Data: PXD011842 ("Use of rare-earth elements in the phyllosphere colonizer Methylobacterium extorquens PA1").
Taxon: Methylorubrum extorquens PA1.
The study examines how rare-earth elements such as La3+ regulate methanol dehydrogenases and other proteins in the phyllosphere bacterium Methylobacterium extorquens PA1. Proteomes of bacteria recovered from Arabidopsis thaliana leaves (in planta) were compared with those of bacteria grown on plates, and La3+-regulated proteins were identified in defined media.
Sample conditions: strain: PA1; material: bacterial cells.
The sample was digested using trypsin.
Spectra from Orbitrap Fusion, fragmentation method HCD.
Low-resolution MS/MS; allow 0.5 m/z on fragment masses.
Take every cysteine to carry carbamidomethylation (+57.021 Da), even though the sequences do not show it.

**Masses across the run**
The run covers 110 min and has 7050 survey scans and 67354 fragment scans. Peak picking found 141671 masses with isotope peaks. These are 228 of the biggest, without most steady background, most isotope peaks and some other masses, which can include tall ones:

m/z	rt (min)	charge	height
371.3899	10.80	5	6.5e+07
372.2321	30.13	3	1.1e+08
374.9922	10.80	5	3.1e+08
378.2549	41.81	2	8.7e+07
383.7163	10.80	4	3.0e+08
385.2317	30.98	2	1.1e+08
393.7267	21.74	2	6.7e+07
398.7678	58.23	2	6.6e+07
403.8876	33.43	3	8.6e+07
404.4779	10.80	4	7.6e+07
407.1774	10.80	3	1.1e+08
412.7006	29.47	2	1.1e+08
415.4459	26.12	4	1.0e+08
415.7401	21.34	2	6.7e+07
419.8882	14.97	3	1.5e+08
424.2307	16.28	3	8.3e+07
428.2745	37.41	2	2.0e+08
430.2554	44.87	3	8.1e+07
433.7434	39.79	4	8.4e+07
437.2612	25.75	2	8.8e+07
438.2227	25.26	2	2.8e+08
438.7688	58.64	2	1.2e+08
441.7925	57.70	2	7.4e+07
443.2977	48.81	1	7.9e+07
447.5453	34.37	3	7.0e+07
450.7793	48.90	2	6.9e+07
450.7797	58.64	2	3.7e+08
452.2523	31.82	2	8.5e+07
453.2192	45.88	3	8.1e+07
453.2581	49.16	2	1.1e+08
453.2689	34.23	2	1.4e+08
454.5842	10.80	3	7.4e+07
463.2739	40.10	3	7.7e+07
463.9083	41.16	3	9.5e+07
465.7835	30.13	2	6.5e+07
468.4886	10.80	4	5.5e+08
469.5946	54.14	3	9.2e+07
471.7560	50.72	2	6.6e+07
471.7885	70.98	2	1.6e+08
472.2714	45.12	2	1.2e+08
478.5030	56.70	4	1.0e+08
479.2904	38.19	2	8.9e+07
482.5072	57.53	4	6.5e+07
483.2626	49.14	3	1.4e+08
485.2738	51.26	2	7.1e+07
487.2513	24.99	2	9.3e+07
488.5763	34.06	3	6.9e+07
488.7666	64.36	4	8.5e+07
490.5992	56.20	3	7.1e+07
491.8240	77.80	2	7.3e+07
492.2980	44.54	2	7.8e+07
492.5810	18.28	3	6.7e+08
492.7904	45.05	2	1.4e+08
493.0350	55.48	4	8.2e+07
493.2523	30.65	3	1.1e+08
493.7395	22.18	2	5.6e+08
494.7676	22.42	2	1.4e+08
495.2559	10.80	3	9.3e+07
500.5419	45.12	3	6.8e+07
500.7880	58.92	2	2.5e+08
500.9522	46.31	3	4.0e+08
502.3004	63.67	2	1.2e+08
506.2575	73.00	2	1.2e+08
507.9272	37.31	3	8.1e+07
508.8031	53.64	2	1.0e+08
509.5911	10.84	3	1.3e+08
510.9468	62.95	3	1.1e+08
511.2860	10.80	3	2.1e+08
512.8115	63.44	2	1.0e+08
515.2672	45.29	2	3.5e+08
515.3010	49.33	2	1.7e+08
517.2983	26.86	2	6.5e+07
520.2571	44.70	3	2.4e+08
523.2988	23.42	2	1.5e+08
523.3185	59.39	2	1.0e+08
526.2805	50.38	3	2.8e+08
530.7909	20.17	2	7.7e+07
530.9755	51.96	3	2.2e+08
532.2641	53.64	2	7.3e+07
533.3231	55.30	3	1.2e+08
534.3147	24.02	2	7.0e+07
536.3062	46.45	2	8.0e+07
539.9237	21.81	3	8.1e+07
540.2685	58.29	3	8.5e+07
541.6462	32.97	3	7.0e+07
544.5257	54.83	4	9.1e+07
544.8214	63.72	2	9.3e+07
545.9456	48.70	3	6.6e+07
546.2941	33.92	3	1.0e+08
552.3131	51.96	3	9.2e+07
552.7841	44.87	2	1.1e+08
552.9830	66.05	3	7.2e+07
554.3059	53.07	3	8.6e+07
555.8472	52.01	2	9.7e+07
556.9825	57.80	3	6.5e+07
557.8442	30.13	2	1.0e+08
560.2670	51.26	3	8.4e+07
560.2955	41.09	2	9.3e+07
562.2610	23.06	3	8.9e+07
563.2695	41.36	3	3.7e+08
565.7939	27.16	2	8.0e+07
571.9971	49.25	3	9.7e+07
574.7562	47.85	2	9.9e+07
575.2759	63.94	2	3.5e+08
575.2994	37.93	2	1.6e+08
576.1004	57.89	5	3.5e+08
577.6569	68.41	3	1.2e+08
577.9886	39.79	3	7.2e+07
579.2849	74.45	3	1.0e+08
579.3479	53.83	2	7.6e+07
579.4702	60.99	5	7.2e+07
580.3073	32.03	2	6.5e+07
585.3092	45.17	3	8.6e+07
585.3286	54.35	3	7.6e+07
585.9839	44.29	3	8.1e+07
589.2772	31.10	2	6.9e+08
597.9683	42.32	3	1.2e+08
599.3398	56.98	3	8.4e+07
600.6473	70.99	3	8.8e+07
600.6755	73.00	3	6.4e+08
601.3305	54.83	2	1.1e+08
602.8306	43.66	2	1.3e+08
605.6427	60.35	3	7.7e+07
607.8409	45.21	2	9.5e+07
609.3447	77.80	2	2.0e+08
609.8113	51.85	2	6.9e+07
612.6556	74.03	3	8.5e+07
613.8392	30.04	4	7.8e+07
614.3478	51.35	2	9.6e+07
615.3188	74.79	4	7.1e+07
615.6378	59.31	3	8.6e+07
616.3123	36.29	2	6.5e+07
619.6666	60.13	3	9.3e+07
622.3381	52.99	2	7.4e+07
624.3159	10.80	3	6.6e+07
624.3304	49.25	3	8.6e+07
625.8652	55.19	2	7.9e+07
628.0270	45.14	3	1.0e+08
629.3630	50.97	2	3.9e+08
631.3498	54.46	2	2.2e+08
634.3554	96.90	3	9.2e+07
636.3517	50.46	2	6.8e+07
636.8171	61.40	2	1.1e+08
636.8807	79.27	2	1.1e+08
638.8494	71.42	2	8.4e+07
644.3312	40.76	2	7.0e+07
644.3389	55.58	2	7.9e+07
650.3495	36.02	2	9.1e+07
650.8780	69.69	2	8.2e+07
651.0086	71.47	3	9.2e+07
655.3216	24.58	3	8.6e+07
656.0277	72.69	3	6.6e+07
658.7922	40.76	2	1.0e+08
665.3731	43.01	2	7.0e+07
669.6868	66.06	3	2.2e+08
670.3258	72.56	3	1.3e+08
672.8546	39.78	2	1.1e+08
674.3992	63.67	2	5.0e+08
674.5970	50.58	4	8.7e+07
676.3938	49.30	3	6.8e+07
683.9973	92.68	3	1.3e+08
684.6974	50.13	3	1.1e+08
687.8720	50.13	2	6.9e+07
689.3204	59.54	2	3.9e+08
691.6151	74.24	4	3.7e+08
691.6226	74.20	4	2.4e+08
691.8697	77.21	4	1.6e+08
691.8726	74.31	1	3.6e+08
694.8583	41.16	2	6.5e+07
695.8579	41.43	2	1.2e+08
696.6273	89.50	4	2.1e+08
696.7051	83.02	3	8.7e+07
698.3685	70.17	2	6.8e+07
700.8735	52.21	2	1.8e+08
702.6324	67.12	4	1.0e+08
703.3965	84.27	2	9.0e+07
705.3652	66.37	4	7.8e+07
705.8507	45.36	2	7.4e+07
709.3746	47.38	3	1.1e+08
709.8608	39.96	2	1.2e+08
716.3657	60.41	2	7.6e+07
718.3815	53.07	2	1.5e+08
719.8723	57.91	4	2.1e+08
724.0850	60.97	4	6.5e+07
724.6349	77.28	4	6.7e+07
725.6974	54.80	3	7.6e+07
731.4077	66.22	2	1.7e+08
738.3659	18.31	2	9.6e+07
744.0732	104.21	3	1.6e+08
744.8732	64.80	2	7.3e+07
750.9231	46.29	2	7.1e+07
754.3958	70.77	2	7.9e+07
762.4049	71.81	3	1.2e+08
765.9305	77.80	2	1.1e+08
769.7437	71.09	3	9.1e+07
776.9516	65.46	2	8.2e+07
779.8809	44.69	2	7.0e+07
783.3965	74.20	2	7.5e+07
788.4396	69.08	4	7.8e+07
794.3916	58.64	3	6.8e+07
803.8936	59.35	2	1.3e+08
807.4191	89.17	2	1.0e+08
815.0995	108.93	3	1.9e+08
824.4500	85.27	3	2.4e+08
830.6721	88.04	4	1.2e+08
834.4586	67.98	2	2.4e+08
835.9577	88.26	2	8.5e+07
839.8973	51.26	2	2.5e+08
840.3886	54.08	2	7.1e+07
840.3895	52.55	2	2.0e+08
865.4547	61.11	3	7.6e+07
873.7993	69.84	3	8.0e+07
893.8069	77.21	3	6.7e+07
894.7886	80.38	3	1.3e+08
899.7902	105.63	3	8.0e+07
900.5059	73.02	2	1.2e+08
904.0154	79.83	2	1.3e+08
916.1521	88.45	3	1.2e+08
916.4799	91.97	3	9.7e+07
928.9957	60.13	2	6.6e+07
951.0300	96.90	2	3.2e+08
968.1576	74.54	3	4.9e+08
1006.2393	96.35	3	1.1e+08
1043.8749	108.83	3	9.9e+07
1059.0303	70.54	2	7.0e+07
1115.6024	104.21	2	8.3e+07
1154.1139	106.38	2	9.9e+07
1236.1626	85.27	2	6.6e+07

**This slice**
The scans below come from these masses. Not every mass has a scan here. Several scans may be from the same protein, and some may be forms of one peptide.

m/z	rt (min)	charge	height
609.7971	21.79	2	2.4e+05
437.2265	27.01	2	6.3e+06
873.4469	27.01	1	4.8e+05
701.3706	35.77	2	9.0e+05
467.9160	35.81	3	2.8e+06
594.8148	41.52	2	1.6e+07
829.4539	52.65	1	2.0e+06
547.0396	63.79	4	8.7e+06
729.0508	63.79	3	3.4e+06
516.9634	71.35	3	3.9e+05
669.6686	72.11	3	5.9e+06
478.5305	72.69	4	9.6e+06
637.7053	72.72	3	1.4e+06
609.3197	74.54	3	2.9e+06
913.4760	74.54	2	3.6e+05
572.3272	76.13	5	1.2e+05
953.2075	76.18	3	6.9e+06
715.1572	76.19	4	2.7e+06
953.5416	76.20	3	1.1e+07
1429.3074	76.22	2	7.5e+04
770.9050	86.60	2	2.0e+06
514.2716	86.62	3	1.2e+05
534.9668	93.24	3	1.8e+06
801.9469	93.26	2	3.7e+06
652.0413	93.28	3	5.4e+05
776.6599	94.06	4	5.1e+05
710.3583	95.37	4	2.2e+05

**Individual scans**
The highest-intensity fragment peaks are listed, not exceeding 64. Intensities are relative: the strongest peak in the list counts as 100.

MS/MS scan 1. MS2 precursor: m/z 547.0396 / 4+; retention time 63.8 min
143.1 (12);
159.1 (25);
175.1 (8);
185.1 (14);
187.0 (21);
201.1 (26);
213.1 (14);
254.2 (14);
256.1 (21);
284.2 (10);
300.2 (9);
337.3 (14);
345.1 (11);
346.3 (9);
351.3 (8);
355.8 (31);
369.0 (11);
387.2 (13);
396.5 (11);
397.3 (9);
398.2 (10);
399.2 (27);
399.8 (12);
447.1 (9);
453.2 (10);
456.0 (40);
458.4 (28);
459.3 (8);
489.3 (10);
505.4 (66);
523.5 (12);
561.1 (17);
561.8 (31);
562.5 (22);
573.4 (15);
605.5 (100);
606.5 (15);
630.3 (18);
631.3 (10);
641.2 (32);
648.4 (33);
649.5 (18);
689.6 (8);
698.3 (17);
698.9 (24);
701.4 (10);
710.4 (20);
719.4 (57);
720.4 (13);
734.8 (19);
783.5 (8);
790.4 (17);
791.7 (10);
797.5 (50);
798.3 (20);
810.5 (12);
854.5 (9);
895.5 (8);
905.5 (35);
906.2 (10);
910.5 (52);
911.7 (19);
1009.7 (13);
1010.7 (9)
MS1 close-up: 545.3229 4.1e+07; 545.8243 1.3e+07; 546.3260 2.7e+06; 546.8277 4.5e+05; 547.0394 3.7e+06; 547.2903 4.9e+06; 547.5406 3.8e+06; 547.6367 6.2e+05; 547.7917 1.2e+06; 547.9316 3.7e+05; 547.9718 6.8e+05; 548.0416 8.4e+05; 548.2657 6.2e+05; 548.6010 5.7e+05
Annotation: a(2) 159.1, y(1) 175.1, y(6)^2 355.8, b(9)^2 453.2, y(8)^2 456.0, y(4) 458.4, y(4)+i 459.3, y(9)^2 505.4, y(10)^2 561.8, y(5) 573.4, y(11)^2 605.5, y(12)^2 641.2, b(6) 648.4, b(6)+i 649.5, b(7)-H2O 701.4, y(6) 710.4, b(7) 719.4, b(7)+i 720.4, b(8) 790.4, y(7) 797.5, y(7)+i 798.3, b(9) 905.5, y(8) 910.5, y(8)+i 911.7, y(9) 1009.7, y(9)+i 1010.7
ID: ADRFASAADASLVLSHDGIIR
Confidence: 99%

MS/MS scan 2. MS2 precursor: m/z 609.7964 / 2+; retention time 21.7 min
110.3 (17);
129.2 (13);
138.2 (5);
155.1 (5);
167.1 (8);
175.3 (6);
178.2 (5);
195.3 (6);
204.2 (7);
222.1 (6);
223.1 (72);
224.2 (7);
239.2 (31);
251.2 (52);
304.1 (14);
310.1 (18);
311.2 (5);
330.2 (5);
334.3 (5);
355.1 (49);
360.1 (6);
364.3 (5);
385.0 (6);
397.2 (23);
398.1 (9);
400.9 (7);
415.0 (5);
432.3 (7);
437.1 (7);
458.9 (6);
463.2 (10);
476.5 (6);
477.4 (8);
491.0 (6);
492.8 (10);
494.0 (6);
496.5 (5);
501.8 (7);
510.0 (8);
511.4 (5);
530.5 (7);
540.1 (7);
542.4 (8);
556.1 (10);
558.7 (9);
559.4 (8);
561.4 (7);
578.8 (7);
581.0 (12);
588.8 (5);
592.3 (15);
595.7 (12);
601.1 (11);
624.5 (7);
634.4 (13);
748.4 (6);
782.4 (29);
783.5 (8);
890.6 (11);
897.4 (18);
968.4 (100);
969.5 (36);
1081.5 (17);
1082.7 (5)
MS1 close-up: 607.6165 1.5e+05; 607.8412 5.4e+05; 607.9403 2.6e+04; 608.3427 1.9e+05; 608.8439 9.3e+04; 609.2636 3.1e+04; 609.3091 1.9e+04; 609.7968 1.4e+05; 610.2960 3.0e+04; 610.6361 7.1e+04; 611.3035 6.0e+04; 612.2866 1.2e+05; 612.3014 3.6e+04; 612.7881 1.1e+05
Annotation: y(1) 175.3, a(2) 223.1, b(2) 251.2, b(4) 437.1, y(5) 477.4, p-H2O^2 601.1, y(8) 782.4, y(8)+i 783.5, y(9) 897.4, y(10) 968.4, y(10)+i 969.5, y(11) 1081.5
ID: HIADGTFGSTGR
Confidence: 99%

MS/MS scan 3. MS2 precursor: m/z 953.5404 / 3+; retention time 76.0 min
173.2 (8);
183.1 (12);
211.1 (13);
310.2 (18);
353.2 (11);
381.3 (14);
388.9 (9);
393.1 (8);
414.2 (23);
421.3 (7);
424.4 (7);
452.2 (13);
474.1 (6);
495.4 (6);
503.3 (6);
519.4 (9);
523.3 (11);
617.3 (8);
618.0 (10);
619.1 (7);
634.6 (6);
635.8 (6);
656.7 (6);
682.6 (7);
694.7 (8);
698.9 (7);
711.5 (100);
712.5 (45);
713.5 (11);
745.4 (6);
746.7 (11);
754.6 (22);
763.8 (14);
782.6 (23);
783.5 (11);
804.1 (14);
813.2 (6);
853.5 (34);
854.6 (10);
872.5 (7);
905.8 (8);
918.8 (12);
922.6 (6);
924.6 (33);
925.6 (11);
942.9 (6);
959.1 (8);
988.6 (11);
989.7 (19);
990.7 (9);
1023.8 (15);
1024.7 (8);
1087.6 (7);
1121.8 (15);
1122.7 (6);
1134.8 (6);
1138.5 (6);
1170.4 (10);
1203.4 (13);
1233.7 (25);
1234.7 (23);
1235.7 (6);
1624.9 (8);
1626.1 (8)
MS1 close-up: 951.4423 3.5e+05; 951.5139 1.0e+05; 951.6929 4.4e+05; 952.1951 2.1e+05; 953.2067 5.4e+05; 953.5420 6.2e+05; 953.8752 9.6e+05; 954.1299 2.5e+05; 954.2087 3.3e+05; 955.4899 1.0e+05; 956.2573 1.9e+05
Annotation: a(2) 173.2, b(2)-H2O 183.1, b(4)^2 211.1, y(4) 414.2, b(4) 421.3, y(13)^2 617.3, b(13)^2 656.7, y(7) 711.5, y(7)+i 712.5, b(15)-H2O^2 754.6, b(15)^2 763.8, y(8) 782.6, y(8)+i 783.5, b(16)-H2O^2 804.1, y(9) 853.5, y(9)+i 854.6, y(10) 924.6, y(10)+i 925.6, b(9) 989.7, b(9)+i 990.7, y(11) 1023.8, y(11)+i 1024.7, y(13) 1233.7, y(13)+i 1234.7, b(16) 1624.9, b(16)+i 1626.1
ID: SLGYVAQNRPGPAITVPLVAAAPTVPAAR selected as M+1
Confidence: 55%
Not ruled out: SLGYVAQN[Deamidated]RPGPAITVPLVAAAPTVPAAR [20%]; SLGYVAQ[Deamidated]NRPGPAITVPLVAAAPTVPAAR [10%]; something else [15%]

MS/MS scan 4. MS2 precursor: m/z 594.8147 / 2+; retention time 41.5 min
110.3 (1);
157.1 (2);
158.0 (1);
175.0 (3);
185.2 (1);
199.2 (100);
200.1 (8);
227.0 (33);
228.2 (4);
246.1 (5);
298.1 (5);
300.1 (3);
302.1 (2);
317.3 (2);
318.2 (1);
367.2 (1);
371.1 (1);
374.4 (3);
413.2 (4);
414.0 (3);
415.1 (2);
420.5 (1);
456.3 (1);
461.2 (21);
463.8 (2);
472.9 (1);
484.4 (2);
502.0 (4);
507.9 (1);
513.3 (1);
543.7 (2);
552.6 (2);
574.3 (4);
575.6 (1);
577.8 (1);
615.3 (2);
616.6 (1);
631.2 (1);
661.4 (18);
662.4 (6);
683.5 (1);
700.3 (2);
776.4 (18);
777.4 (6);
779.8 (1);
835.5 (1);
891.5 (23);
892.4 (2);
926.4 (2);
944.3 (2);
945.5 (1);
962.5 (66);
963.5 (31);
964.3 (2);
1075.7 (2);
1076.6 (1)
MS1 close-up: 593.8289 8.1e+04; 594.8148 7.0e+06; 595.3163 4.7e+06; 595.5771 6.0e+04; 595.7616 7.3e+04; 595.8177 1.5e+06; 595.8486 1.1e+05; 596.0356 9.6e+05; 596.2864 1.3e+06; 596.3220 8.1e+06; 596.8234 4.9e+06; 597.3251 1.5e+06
Annotation: y(1) 175.0, a(2) 199.2, b(2) 227.0, y(2) 246.1, b(3) 298.1, y(3)-NH3 300.1, y(4) 374.4, b(4) 413.2, y(5) 461.2, y(6) 574.3, y(7) 661.4, y(7)+i 662.4, y(8) 776.4, y(8)+i 777.4, y(9) 891.5, y(9)+i 892.4, y(10)-H2O 944.3, y(10) 962.5, y(10)+i 963.5, y(11) 1075.7, y(11)+i 1076.6
ID: LIADDSLSGAAR
Confidence: 99%

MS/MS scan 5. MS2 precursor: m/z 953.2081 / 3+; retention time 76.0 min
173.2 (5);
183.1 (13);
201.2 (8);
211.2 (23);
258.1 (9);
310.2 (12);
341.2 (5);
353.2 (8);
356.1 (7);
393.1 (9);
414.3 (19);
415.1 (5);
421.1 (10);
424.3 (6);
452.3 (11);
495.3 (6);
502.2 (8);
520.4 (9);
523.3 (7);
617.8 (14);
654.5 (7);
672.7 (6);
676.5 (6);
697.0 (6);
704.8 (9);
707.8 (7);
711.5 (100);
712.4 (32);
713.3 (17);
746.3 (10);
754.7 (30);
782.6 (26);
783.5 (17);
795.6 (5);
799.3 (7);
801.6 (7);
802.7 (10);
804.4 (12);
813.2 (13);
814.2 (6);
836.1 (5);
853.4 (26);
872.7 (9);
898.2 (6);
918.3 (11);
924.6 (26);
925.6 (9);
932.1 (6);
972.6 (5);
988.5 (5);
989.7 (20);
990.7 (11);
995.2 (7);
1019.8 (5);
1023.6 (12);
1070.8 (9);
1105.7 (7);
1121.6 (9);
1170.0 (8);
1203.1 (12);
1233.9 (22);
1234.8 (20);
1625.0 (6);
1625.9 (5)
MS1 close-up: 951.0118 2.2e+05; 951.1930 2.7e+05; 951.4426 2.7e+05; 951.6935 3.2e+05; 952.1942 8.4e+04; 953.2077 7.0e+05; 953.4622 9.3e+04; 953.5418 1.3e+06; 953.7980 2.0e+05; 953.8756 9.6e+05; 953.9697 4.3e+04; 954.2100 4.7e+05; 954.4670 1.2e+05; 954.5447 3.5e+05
Annotation: a(2) 173.2, b(2) 201.2, b(4)^2 211.2, b(3) 258.1, y(4) 414.3, b(4) 421.1, b(5) 520.4, y(7) 711.5, y(7)+i 712.4, b(15)-H2O^2 754.7, y(8) 782.6, y(8)+i 783.5, b(16)^2 or y(25)^3 813.2, y(9) 853.4, b(18)^2 918.3, y(10) 924.6, y(10)+i 925.6, b(9)-NH3 972.6, b(9) 989.7, b(9)+i 990.7, y(11) 1023.6, y(24)^2 1170.0, y(13) 1233.9, y(13)+i 1234.8, b(16) 1625.0, b(16)+i 1625.9
ID: SLGYVAQNRPGPAITVPLVAAAPTVPAAR
Confidence: 90%

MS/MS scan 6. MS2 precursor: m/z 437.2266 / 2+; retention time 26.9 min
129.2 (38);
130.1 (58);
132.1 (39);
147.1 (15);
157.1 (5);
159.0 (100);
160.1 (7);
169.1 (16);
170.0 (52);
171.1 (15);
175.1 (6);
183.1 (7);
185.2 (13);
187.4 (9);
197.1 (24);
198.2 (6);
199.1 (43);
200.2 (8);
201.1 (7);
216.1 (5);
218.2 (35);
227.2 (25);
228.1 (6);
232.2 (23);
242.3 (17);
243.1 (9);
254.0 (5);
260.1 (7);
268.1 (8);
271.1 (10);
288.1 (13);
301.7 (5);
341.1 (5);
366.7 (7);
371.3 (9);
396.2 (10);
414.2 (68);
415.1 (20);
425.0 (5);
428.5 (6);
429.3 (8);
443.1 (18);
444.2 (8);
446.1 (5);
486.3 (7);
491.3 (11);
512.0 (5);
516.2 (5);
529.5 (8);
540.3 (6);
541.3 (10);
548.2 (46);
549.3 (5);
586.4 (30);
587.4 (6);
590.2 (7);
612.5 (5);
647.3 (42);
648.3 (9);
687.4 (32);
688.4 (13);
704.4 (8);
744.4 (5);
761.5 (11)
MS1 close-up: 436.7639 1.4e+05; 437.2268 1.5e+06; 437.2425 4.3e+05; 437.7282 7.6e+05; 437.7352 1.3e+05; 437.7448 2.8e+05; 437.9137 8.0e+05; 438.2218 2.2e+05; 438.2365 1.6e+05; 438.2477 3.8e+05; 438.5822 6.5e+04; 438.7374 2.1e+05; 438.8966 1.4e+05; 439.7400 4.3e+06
Annotation: y(1)-H2O 129.2, y(1)-NH3 130.1, y(1) 147.1, y(2) 218.2, a(2) 260.1, b(2)-NH3 271.1, b(2) 288.1, y(4) 414.2, y(4)+i 415.1, y(6) 586.4, y(6)+i 587.4, y(7) 687.4, y(7)+i 688.4
ID: WTGDPVAK
Confidence: 99%

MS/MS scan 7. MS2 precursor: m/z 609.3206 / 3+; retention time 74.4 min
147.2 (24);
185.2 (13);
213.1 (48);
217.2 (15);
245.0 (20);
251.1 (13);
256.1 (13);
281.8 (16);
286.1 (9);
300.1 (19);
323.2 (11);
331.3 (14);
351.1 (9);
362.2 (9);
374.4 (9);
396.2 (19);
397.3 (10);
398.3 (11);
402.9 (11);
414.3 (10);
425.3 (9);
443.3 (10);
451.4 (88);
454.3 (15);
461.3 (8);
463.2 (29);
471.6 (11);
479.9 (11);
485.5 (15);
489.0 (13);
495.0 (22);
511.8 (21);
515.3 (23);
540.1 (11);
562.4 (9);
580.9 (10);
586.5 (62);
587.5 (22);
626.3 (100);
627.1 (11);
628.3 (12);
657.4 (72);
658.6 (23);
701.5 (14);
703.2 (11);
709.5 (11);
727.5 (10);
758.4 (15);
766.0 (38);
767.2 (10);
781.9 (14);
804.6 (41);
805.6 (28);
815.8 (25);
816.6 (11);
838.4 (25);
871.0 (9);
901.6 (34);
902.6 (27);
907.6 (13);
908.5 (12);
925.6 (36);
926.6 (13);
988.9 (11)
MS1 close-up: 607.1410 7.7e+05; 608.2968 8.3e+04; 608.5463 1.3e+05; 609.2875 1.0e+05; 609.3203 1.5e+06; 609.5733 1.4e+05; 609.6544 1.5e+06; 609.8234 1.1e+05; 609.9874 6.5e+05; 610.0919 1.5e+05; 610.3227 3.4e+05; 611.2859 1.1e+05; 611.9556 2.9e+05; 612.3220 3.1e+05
Annotation: y(1) 147.2, b(2) 286.1, y(3) 331.3, b(6)^2 362.2, b(3)-H2O 396.2, y(8)^2 402.9, b(3) 414.3, y(9)^2 451.4, b(8)-H2O^2 454.3, b(8)^2 463.2, y(10)^2 495.0, b(9)^2 511.8, y(5) 515.3, y(6) 586.5, y(6)+i 587.5, b(5) 626.3, b(5)+i 627.1, y(7) 657.4, y(8) 804.6, b(7) 838.4, y(9) 901.6
ID: ERQPDPDSPFAALAALK
Confidence: 99%

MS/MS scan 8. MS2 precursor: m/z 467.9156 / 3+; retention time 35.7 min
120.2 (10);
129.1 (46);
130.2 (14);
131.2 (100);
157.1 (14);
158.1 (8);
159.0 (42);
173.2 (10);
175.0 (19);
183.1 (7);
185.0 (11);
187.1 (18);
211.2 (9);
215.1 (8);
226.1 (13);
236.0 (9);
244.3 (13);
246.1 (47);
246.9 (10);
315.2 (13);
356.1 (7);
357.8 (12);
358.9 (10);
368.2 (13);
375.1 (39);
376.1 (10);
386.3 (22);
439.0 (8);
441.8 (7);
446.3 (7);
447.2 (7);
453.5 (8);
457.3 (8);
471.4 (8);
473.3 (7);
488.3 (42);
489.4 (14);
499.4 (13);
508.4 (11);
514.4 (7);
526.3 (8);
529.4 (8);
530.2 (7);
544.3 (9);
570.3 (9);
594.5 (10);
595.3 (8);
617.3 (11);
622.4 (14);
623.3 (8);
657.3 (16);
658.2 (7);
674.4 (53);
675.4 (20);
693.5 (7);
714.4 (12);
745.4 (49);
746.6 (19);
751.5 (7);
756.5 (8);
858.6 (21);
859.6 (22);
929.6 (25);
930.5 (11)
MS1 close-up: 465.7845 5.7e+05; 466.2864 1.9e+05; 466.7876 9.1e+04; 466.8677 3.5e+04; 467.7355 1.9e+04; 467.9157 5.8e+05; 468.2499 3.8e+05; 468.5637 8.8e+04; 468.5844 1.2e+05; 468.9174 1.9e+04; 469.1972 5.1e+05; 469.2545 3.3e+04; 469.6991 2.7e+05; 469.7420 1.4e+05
Annotation: a(2) 131.2, y(1)-H2O 157.1, b(2) 159.0, y(1) 175.0, y(2) 246.1, y(3) 375.1, y(3)+i 376.1, y(13)^3 439.0, b(5) 473.3, y(4) 488.3, y(4)+i 489.4, b(11)^2 514.4, y(10)^2 529.4, b(6) 544.3, y(5) 617.3, y(12)^2 622.4, b(7) 657.3, b(7)+i 658.2, y(6) 674.4, y(6)+i 675.4, y(7) 745.4, y(7)+i 746.6, y(8) 858.6, y(9) 929.6, y(9)+i 930.5
ID: SAADKALAGEIEAR
Confidence: 99%

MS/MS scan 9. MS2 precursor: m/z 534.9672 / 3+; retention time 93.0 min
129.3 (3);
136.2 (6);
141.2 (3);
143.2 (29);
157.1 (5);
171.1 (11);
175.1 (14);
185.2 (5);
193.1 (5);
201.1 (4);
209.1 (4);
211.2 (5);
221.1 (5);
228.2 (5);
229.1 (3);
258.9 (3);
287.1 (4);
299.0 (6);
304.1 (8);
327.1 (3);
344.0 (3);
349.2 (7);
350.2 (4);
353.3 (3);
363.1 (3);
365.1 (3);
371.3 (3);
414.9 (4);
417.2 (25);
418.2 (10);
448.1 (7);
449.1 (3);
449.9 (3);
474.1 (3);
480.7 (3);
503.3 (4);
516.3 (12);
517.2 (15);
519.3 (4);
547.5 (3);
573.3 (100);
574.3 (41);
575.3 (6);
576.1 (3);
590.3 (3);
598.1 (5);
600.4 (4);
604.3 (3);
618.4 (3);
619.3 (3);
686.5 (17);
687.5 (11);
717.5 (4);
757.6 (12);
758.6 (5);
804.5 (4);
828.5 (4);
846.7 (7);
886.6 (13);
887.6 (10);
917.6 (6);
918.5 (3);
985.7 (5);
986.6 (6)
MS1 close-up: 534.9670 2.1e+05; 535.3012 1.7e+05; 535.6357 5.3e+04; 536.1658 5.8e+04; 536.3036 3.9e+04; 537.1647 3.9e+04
Annotation: immonium Y 136.2, a(2) 143.2, b(2) 171.1, y(1) 175.1, b(3) 228.2, y(2) 304.1, y(3) 417.2, y(3)+i 418.2, y(4) 516.3, b(5) 519.3, y(5) 573.3, y(5)+i 574.3, b(6)-H2O 600.4, b(6) 618.4, y(6) 686.5, b(7) 717.5, y(7) 757.6, y(7)+i 758.6, y(8) 886.6, b(9) 917.6, b(9)+i 918.5, y(9) 985.7
ID: GIGYQVVEALGVLER
Confidence: 99%

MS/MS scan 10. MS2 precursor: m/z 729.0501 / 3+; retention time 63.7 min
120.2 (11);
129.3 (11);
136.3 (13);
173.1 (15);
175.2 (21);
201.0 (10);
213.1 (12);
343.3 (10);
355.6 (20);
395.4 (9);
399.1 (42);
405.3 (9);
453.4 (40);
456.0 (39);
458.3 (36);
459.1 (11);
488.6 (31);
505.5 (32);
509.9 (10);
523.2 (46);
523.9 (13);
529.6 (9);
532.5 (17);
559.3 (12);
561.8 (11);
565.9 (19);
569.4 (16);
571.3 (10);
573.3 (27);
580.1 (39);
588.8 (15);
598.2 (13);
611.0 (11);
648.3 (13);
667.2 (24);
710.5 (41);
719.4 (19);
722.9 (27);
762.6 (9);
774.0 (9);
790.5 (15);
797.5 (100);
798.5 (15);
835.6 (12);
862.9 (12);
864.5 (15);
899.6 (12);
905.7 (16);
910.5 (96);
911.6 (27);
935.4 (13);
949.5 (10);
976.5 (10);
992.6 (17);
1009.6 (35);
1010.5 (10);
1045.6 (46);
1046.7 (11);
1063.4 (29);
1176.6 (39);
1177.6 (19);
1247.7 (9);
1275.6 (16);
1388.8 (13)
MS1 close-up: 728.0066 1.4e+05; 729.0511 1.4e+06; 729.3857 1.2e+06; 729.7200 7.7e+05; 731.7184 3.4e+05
Same neutral mass as scan 1, in a different charge state and at about the same time. Recurring here: scan 1's y(5), y(6), y(7), y(8), y(8)^2, y(9), y(9)^2 and y(10)^2.
Annotation: immonium F 120.2, y(1) 175.2, b(3) 343.3, y(7)^2 399.1, b(9)^2 453.4, y(8)^2 456.0, y(4) 458.3, y(4)+i 459.1, b(10)^2 488.6, y(9)^2 505.5, b(11)^2 532.5, y(10)^2 561.8, y(5) 573.3, b(12)-H2O^2 580.1, b(12)^2 588.8, b(6) 648.3, y(19)^3 667.2, y(6) 710.5, b(7) 719.4, b(8) 790.5, y(7) 797.5, y(7)+i 798.5, b(17)^2 864.5, y(8) 910.5, y(8)+i 911.6, b(19)^2 949.5, b(10) 976.5, y(9)-NH3 992.6, y(9) 1009.6, y(9)+i 1010.5, b(11) 1063.4, b(12) 1176.6, b(12)+i 1177.6, b(13) 1275.6, b(14) 1388.8
ID: ADRFASAADASLVLSHDGIIR
Confidence: 99%

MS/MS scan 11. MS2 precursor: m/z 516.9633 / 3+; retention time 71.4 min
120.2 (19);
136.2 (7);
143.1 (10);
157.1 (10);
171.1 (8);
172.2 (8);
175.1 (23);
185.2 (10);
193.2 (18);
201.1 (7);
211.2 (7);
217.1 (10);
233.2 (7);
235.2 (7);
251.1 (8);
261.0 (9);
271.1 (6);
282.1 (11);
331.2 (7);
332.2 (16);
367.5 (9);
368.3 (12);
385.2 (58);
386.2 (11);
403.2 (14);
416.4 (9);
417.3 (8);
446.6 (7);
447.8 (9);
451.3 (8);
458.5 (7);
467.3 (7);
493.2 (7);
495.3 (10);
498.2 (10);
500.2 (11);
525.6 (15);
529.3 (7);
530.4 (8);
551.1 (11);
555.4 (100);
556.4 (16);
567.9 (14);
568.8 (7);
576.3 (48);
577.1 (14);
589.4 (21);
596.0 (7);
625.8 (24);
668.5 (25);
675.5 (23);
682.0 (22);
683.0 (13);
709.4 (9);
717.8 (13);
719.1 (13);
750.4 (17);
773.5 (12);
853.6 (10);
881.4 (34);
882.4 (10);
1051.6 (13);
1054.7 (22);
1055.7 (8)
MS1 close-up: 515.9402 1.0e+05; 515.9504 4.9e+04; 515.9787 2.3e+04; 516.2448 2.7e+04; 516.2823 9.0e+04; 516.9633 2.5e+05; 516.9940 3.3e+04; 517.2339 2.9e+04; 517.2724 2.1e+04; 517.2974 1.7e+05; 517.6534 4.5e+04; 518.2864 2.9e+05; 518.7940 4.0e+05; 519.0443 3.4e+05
Annotation: y(1) 175.1, y(3)^2 193.2, a(2) 217.1, y(2)-NH3 271.1, y(3)-NH3 368.3, y(3) 385.2, y(3)+i 386.2, b(4) 495.3, y(4) or b(9)^2 498.2, y(5) 555.4, y(5)+i 556.4, y(6) 668.5, y(13)^2 709.4, b(7) 750.4, b(8) 881.4, b(8)+i 882.4, b(10) 1051.6, y(10) 1054.7, y(10)+i 1055.7
ID: MLLHPTGMIGLPLR
Confidence: 99%

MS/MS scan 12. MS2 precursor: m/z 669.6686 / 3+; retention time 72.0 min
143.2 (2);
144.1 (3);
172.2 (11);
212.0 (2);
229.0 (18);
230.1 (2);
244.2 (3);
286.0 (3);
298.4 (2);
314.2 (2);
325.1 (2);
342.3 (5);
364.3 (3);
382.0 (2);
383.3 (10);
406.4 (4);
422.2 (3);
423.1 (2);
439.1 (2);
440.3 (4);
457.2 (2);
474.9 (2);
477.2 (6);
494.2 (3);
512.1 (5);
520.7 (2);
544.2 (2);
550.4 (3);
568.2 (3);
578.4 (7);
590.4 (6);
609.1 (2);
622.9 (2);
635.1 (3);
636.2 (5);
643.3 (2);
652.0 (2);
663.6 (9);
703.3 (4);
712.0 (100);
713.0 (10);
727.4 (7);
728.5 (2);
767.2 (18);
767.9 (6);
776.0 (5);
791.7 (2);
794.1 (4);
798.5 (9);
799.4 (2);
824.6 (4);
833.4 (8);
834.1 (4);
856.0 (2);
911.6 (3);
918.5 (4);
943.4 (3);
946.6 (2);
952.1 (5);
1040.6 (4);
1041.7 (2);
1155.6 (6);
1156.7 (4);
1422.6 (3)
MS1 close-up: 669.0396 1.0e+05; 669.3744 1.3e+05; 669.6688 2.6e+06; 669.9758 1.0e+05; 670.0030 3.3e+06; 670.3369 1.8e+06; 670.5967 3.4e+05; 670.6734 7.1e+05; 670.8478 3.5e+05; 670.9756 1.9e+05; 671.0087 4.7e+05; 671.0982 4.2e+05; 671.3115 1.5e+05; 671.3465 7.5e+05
Annotation: a(2) 144.1, b(2) 172.2, b(3) 229.0, a(4) 314.2, b(4) 342.3, y(7)^2 364.3, y(4) 406.4, b(5)-NH3 440.3, b(5) 457.2, y(5) 477.2, y(11)^2 578.4, y(6) 590.4, y(12)^2 635.1, y(13)^2 663.6, y(14)^2 712.0, y(7) 727.4, y(7)+i 728.5, y(15)-H2O^2 767.2, y(15)^2 776.0, y(8) 798.5, y(8)+i 799.4, y(16)^2 833.4, y(9) 911.6, y(18)^2 918.5, y(10) 1040.6, y(10)+i 1041.7, y(11) 1155.6, y(11)+i 1156.7
ID: NGGLDQPGLDEIAHLASSGR
Confidence: 99%

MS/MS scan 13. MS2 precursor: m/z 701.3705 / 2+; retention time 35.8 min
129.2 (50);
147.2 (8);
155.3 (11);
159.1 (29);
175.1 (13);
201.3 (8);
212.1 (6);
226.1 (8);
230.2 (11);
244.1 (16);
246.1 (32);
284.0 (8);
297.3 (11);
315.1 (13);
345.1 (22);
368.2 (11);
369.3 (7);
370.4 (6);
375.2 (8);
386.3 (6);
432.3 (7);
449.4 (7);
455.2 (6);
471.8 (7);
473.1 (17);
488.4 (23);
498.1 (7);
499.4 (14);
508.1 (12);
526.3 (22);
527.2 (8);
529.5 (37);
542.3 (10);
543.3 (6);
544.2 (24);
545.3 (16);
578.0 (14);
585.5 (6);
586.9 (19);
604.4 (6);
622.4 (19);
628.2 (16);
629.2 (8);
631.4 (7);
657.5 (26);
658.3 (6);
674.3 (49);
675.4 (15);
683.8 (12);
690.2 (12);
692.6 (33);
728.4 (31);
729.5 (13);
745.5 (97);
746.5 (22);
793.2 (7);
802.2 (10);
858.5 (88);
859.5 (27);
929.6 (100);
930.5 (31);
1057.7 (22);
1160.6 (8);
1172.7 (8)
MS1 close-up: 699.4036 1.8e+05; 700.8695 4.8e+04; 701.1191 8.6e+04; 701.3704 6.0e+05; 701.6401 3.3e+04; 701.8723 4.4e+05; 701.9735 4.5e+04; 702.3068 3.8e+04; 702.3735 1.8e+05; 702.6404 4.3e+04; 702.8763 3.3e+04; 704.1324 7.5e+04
The same neutral mass as scan 8, at another charge and at about the same time. Shared peaks include that scan's y(3), y(4), y(6), y(7), y(8), y(9), y(10)^2 and y(12)^2.
Annotation: b(2) 159.1, y(1) 175.1, b(3)-H2O 212.1, b(3) 230.2, y(2) 246.1, b(4) 345.1, y(3) 375.2, b(5)-H2O 455.2, b(5) 473.1, y(4) 488.4, b(6)-H2O 526.3, y(10)^2 529.5, b(6) 544.2, y(11)-H2O^2 578.0, y(11)^2 586.9, y(12)^2 622.4, b(7) 657.5, b(7)+i 658.3, y(6) 674.3, y(6)+i 675.4, p-H2O^2 692.6, b(8) 728.4, b(8)+i 729.5, y(7) 745.5, y(7)+i 746.5, y(8) 858.5, y(8)+i 859.5, y(9) 929.6, y(9)+i 930.5, y(10) 1057.7, y(11) 1172.7
ID: SAADKALAGEIEAR
Confidence: 99%

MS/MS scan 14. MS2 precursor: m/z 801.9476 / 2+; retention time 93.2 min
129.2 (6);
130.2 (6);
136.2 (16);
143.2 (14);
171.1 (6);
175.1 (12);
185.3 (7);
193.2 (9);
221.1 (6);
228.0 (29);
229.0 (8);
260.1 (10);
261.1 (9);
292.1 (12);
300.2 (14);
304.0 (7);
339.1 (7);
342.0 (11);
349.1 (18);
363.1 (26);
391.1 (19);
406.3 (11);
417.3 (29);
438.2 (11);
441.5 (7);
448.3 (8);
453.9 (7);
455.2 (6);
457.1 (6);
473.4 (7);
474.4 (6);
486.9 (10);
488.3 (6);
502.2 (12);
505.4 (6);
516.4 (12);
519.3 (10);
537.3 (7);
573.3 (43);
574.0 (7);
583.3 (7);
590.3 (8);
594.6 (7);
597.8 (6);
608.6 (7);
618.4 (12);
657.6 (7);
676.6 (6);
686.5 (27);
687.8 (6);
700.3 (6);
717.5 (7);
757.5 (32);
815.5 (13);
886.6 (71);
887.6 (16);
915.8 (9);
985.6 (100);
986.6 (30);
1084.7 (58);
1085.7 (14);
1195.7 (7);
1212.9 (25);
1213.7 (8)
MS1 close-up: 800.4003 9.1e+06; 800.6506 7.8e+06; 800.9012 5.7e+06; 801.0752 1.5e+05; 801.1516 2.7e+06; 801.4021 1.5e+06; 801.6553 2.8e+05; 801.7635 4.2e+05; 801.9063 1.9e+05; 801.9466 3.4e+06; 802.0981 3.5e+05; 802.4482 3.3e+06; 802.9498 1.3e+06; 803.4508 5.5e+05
The same neutral mass as scan 9, in a different charge state and at about the same time. Shared peaks include scan 9's y(1), y(3), y(4), y(5), y(6), y(7), y(8) and y(9).
Annotation: immonium Y 136.2, a(2) 143.2, b(2) 171.1, y(1) 175.1, b(3) 228.0, y(3) 417.3, b(5)-NH3 502.2, y(4) 516.4, b(5) 519.3, y(5) 573.3, a(6) 590.3, b(6) 618.4, y(6) 686.5, b(7) 717.5, y(7) 757.5, y(8) 886.6, y(8)+i 887.6, y(9) 985.6, y(9)+i 986.6, y(10) 1084.7, y(10)+i 1085.7, y(11)-NH3 1195.7, y(11) 1212.9, y(11)+i 1213.7
ID: GIGYQVVEALGVLER
Confidence: 99%

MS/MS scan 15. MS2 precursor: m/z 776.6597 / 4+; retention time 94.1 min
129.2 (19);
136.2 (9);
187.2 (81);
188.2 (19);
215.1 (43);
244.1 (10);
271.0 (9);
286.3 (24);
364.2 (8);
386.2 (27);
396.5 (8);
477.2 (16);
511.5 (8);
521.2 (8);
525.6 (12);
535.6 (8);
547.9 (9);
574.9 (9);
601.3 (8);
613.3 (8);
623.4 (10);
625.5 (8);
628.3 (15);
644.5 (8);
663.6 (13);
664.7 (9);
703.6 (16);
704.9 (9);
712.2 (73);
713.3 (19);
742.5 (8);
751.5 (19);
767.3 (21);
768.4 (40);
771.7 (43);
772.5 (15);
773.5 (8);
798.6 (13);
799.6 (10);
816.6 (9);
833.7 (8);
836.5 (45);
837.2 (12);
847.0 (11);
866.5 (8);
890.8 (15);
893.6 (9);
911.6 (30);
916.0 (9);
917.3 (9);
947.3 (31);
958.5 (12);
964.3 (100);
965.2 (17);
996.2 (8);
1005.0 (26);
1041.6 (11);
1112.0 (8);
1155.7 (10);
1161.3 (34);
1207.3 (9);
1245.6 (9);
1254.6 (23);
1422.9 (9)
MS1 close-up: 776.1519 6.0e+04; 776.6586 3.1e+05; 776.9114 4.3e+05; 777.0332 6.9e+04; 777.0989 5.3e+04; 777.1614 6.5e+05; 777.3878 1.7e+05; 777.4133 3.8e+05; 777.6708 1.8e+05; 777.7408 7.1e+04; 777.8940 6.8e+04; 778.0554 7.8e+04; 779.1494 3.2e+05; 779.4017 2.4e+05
Annotation: a(2) 187.2, b(2) 215.1, b(3) 286.3, y(7)^2 364.2, y(5) 477.2, y(10)^2 521.2, b(13)^2 or y(13)^2 663.6, y(14)^2 712.2, b(15)-H2O^2 or y(23)-H2O^3 768.4, y(8) 798.6, y(16)^2 833.7, y(24)^3 836.5, y(9)-H2O 893.6, y(9) 911.6, y(19)^2 947.3, y(28)^3 964.3, y(11) 1155.7, y(14) 1422.9
ID: TLAAQLWALKN[Deamidated]GGLDQPGLDEIAHLASSGR
Confidence: 45%
Not ruled out: TLAAQLWALKNGGLDQ[Deamidated]PGLDEIAHLASSGR [10%]; something else [45%]
Too few site-determining ions to place the modification firmly.

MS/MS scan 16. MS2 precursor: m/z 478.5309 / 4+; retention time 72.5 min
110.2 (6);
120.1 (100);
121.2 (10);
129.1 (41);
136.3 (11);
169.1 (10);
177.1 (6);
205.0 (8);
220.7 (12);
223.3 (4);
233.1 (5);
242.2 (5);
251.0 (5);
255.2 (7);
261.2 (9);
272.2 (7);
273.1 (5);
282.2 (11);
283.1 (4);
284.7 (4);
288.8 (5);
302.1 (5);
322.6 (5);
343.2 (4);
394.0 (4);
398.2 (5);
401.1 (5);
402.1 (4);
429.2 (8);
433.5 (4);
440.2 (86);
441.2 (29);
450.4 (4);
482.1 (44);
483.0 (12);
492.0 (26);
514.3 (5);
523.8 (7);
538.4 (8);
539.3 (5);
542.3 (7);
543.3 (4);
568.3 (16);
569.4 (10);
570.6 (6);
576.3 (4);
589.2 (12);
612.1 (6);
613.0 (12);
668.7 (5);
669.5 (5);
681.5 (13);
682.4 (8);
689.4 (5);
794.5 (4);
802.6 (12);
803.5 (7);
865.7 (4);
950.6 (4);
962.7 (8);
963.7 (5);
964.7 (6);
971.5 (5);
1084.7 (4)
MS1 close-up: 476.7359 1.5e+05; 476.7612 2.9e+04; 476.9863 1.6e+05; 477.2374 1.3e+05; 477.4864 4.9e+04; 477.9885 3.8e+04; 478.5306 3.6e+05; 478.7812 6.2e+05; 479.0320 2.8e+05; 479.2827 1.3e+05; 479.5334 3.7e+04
Annotation: immonium H 110.2, immonium F 120.1, immonium Y 136.3, a(2) 177.1, b(2) 205.0, y(4)^2 220.7, y(2)-NH3 255.2, y(2) 272.2, y(3) 343.2, y(8)^2 433.5, y(4) 440.2, y(4)+i 441.2, y(9)^2 482.1, y(10)^2 538.4, y(5) 568.3, b(5) 576.3, y(11)^2 612.1, y(12)^2 668.7, y(6) 681.5, y(6)+i 682.4, b(6) 689.4, y(7) 794.5, y(8) 865.7, y(9) 962.7, y(9)+i 963.7
ID: FGAYHIFLPALLKPAPR
Confidence: 99%

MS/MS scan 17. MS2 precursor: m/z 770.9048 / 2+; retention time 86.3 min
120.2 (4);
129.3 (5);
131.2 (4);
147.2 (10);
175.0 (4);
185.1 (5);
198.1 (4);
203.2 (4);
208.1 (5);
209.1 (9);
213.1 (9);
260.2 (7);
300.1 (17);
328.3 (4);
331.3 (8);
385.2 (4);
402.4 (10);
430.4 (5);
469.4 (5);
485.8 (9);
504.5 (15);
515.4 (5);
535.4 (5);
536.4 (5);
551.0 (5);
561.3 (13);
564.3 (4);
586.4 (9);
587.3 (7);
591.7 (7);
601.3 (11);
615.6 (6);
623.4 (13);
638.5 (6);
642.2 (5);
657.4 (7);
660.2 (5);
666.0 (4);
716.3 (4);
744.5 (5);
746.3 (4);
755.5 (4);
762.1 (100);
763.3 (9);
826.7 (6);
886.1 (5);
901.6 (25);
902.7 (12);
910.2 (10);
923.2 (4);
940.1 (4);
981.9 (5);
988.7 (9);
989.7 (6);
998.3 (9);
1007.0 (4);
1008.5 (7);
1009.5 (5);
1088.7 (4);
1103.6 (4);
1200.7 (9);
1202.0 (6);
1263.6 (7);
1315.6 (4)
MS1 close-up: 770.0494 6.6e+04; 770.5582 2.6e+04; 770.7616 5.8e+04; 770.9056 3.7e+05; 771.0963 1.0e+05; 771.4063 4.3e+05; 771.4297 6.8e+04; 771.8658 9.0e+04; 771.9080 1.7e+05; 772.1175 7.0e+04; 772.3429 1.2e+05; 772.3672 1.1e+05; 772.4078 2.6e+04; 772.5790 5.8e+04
Compared with scan 7, the neutral mass is about 285.14 Da lighter. Recurring here: that scan's y(1), y(3), y(5), y(6), y(7) and y(9).
Annotation: immonium F 120.2, y(1) 147.2, a(2) 198.1, b(2)-H2O 208.1, b(2)-NH3 209.1, y(2) 260.2, y(3) 331.3, y(4)-NH3 385.2, y(4) 402.4, y(10)-H2O^2 485.8, y(5) 515.4, b(5)-H2O 535.4, b(5)-NH3 536.4, y(6) 586.4, y(12)^2 601.3, b(6)-NH3 623.4, y(7) 657.4, p-H2O^2 762.1, y(9) 901.6, y(9)+i 902.7, y(10) 988.7, y(10)+i 989.7, b(10)-H2O 1008.5, y(11) 1103.6, y(12) 1200.7, b(13)-H2O 1263.6
ID: QPDPDSPFAALAALK
Confidence: 99%

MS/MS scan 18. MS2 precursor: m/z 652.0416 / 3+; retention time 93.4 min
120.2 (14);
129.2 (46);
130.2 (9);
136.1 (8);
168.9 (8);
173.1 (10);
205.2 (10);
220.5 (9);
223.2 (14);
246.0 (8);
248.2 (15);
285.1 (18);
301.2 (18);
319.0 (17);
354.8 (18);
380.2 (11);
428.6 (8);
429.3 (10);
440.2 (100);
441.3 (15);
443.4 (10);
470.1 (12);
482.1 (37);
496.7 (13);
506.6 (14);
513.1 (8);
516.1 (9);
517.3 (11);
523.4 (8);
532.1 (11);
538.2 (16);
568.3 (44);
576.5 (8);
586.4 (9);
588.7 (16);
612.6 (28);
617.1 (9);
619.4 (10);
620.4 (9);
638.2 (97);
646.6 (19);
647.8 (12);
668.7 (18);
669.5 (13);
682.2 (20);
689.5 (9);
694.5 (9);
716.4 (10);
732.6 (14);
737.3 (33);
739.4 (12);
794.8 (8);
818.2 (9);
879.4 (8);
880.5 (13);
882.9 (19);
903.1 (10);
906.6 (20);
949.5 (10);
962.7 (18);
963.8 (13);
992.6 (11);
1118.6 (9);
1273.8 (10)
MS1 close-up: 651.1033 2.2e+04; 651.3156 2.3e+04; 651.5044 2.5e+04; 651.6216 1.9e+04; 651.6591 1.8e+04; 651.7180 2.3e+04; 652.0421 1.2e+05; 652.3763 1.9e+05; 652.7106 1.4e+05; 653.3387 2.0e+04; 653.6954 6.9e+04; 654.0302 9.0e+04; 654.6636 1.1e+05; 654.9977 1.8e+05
Against scan 16, this peptide measures about 43.01 Da heavier. Recurring here: that scan's y(4), y(5), y(9) and y(12)^2. Moved by the same mass: that scan's b(2) to 248.2, b(5) to 619.4.
Annotation: immonium F 120.2, immonium Y 136.1, b(2) 248.2, b(3) 319.0, y(4) 440.2, y(4)+i 441.3, y(9)^2 or b(4) 482.1, b(8)^2 496.7, y(10)^2 or b(14)^3 538.2, y(5) 568.3, b(5) 619.4, y(12)^2 668.7, y(13)^2 737.3, b(7) 879.4, y(16)^2 882.9, y(9) 962.7, y(9)+i 963.8, b(8) 992.6, b(11) 1273.8
ID: [Carbamyl]-FGAYHIFLPALLKPAPR
Confidence: 80%
Not ruled out: something else [20%]

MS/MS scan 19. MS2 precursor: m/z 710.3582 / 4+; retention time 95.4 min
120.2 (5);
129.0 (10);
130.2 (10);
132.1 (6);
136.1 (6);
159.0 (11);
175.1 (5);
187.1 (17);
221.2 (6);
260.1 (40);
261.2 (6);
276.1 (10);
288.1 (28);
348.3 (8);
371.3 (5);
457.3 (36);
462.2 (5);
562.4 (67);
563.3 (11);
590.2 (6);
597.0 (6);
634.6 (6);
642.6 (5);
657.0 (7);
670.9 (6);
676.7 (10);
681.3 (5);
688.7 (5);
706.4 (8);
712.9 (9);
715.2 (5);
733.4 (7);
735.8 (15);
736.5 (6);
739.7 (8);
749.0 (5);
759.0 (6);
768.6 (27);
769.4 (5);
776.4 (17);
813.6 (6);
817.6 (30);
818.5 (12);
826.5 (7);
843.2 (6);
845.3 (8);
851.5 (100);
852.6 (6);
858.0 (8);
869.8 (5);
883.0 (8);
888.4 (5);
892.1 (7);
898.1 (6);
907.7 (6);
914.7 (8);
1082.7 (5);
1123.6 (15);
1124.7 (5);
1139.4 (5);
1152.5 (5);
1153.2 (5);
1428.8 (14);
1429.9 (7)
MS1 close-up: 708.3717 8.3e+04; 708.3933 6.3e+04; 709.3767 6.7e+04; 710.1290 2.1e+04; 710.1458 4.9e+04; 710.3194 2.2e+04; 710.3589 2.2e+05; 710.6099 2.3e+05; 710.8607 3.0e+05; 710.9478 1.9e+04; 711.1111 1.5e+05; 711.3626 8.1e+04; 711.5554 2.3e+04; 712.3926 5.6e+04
Annotation: immonium F 120.2, immonium W 159.0, y(1) 175.1, a(2) 260.1, y(2) 276.1, b(2) 288.1, b(3)-H2O 371.3, y(7)^2 457.3, y(4) 462.2, y(9)^2 562.4, y(5) 590.2, y(11)^2 676.7, b(6) 706.4, y(19)^3 768.6, y(6) 776.4, y(20)^3 or y(13)-NH3^2 817.6, y(21)^3 851.5, b(15)-H2O^2 898.1, y(9) 1123.6, y(9)+i 1124.7
ID: TWTFVANRPDWLLDPLHWQGETR
Confidence: 99%

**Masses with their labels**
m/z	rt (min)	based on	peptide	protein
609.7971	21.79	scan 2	HIADGTFGSTGR	Helicase domain protein (B7KSF4)
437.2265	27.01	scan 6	WTGDPVAK	Helicase domain protein (B7KSF4)
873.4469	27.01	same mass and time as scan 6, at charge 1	WTGDPVAK	Helicase domain protein (B7KSF4)
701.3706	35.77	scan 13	SAADKALAGEIEAR	Helicase domain protein (B7KSF4)
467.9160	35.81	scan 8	SAADKALAGEIEAR	Helicase domain protein (B7KSF4)
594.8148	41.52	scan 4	LIADDSLSGAAR	Helicase domain protein (B7KSF4)
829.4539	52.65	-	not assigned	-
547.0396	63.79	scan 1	ADRFASAADASLVLSHDGIIR	Helicase domain protein (B7KSF4)
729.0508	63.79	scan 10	ADRFASAADASLVLSHDGIIR	Helicase domain protein (B7KSF4)
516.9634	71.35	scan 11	MLLHPTGMIGLPLR	Helicase domain protein (B7KSF4)
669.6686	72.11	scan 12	NGGLDQPGLDEIAHLASSGR	Helicase domain protein (B7KSF4)
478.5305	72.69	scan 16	FGAYHIFLPALLKPAPR	Helicase domain protein (B7KSF4)
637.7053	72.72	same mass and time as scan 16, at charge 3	FGAYHIFLPALLKPAPR	Helicase domain protein (B7KSF4)
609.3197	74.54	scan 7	ERQPDPDSPFAALAALK	Helicase domain protein (B7KSF4)
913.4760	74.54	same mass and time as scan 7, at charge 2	ERQPDPDSPFAALAALK	Helicase domain protein (B7KSF4)
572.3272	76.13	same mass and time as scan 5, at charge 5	SLGYVAQNRPGPAITVPLVAAAPTVPAAR	Helicase domain protein (B7KSF4)
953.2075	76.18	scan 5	SLGYVAQNRPGPAITVPLVAAAPTVPAAR	Helicase domain protein (B7KSF4)
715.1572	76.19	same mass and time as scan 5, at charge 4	SLGYVAQNRPGPAITVPLVAAAPTVPAAR	Helicase domain protein (B7KSF4)
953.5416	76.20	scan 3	SLGYVAQNRPGPAITVPLVAAAPTVPAAR selected as M+1 (modification uncertain)	Helicase domain protein (B7KSF4)
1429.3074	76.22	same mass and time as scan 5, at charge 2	SLGYVAQNRPGPAITVPLVAAAPTVPAAR	Helicase domain protein (B7KSF4)
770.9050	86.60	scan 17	QPDPDSPFAALAALK	Helicase domain protein (B7KSF4)
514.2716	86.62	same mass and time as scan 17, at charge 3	QPDPDSPFAALAALK	Helicase domain protein (B7KSF4)
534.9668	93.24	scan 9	GIGYQVVEALGVLER	Helicase domain protein (B7KSF4)
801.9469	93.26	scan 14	GIGYQVVEALGVLER	Helicase domain protein (B7KSF4)
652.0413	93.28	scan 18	[Carbamyl]-FGAYHIFLPALLKPAPR (uncertain)	Helicase domain protein (B7KSF4), if the peptide is right
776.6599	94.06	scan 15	TLAAQLWALKN[Deamidated]GGLDQPGLDEIAHLASSGR (only a guess)	Helicase domain protein (B7KSF4), if the peptide is right
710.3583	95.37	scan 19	TWTFVANRPDWLLDPLHWQGETR	Helicase domain protein (B7KSF4)

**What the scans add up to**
- Scans 1, 2, 3, 4, 5, 6, 7, 8, 9, 10, 11, 12, 13, 14, 16, 17 and 19: 13 peptides of Helicase domain protein (Mchl_4857, B7KSF4, Methylorubrum extorquens). These scans cover residues 34-47, 273-284, 436-458, 535-577, 591-602, 639-653, 678-694, 705-724, 811-839 and 1110-1126 of its 1136 residues. Scans 15 and 18 may belong here too.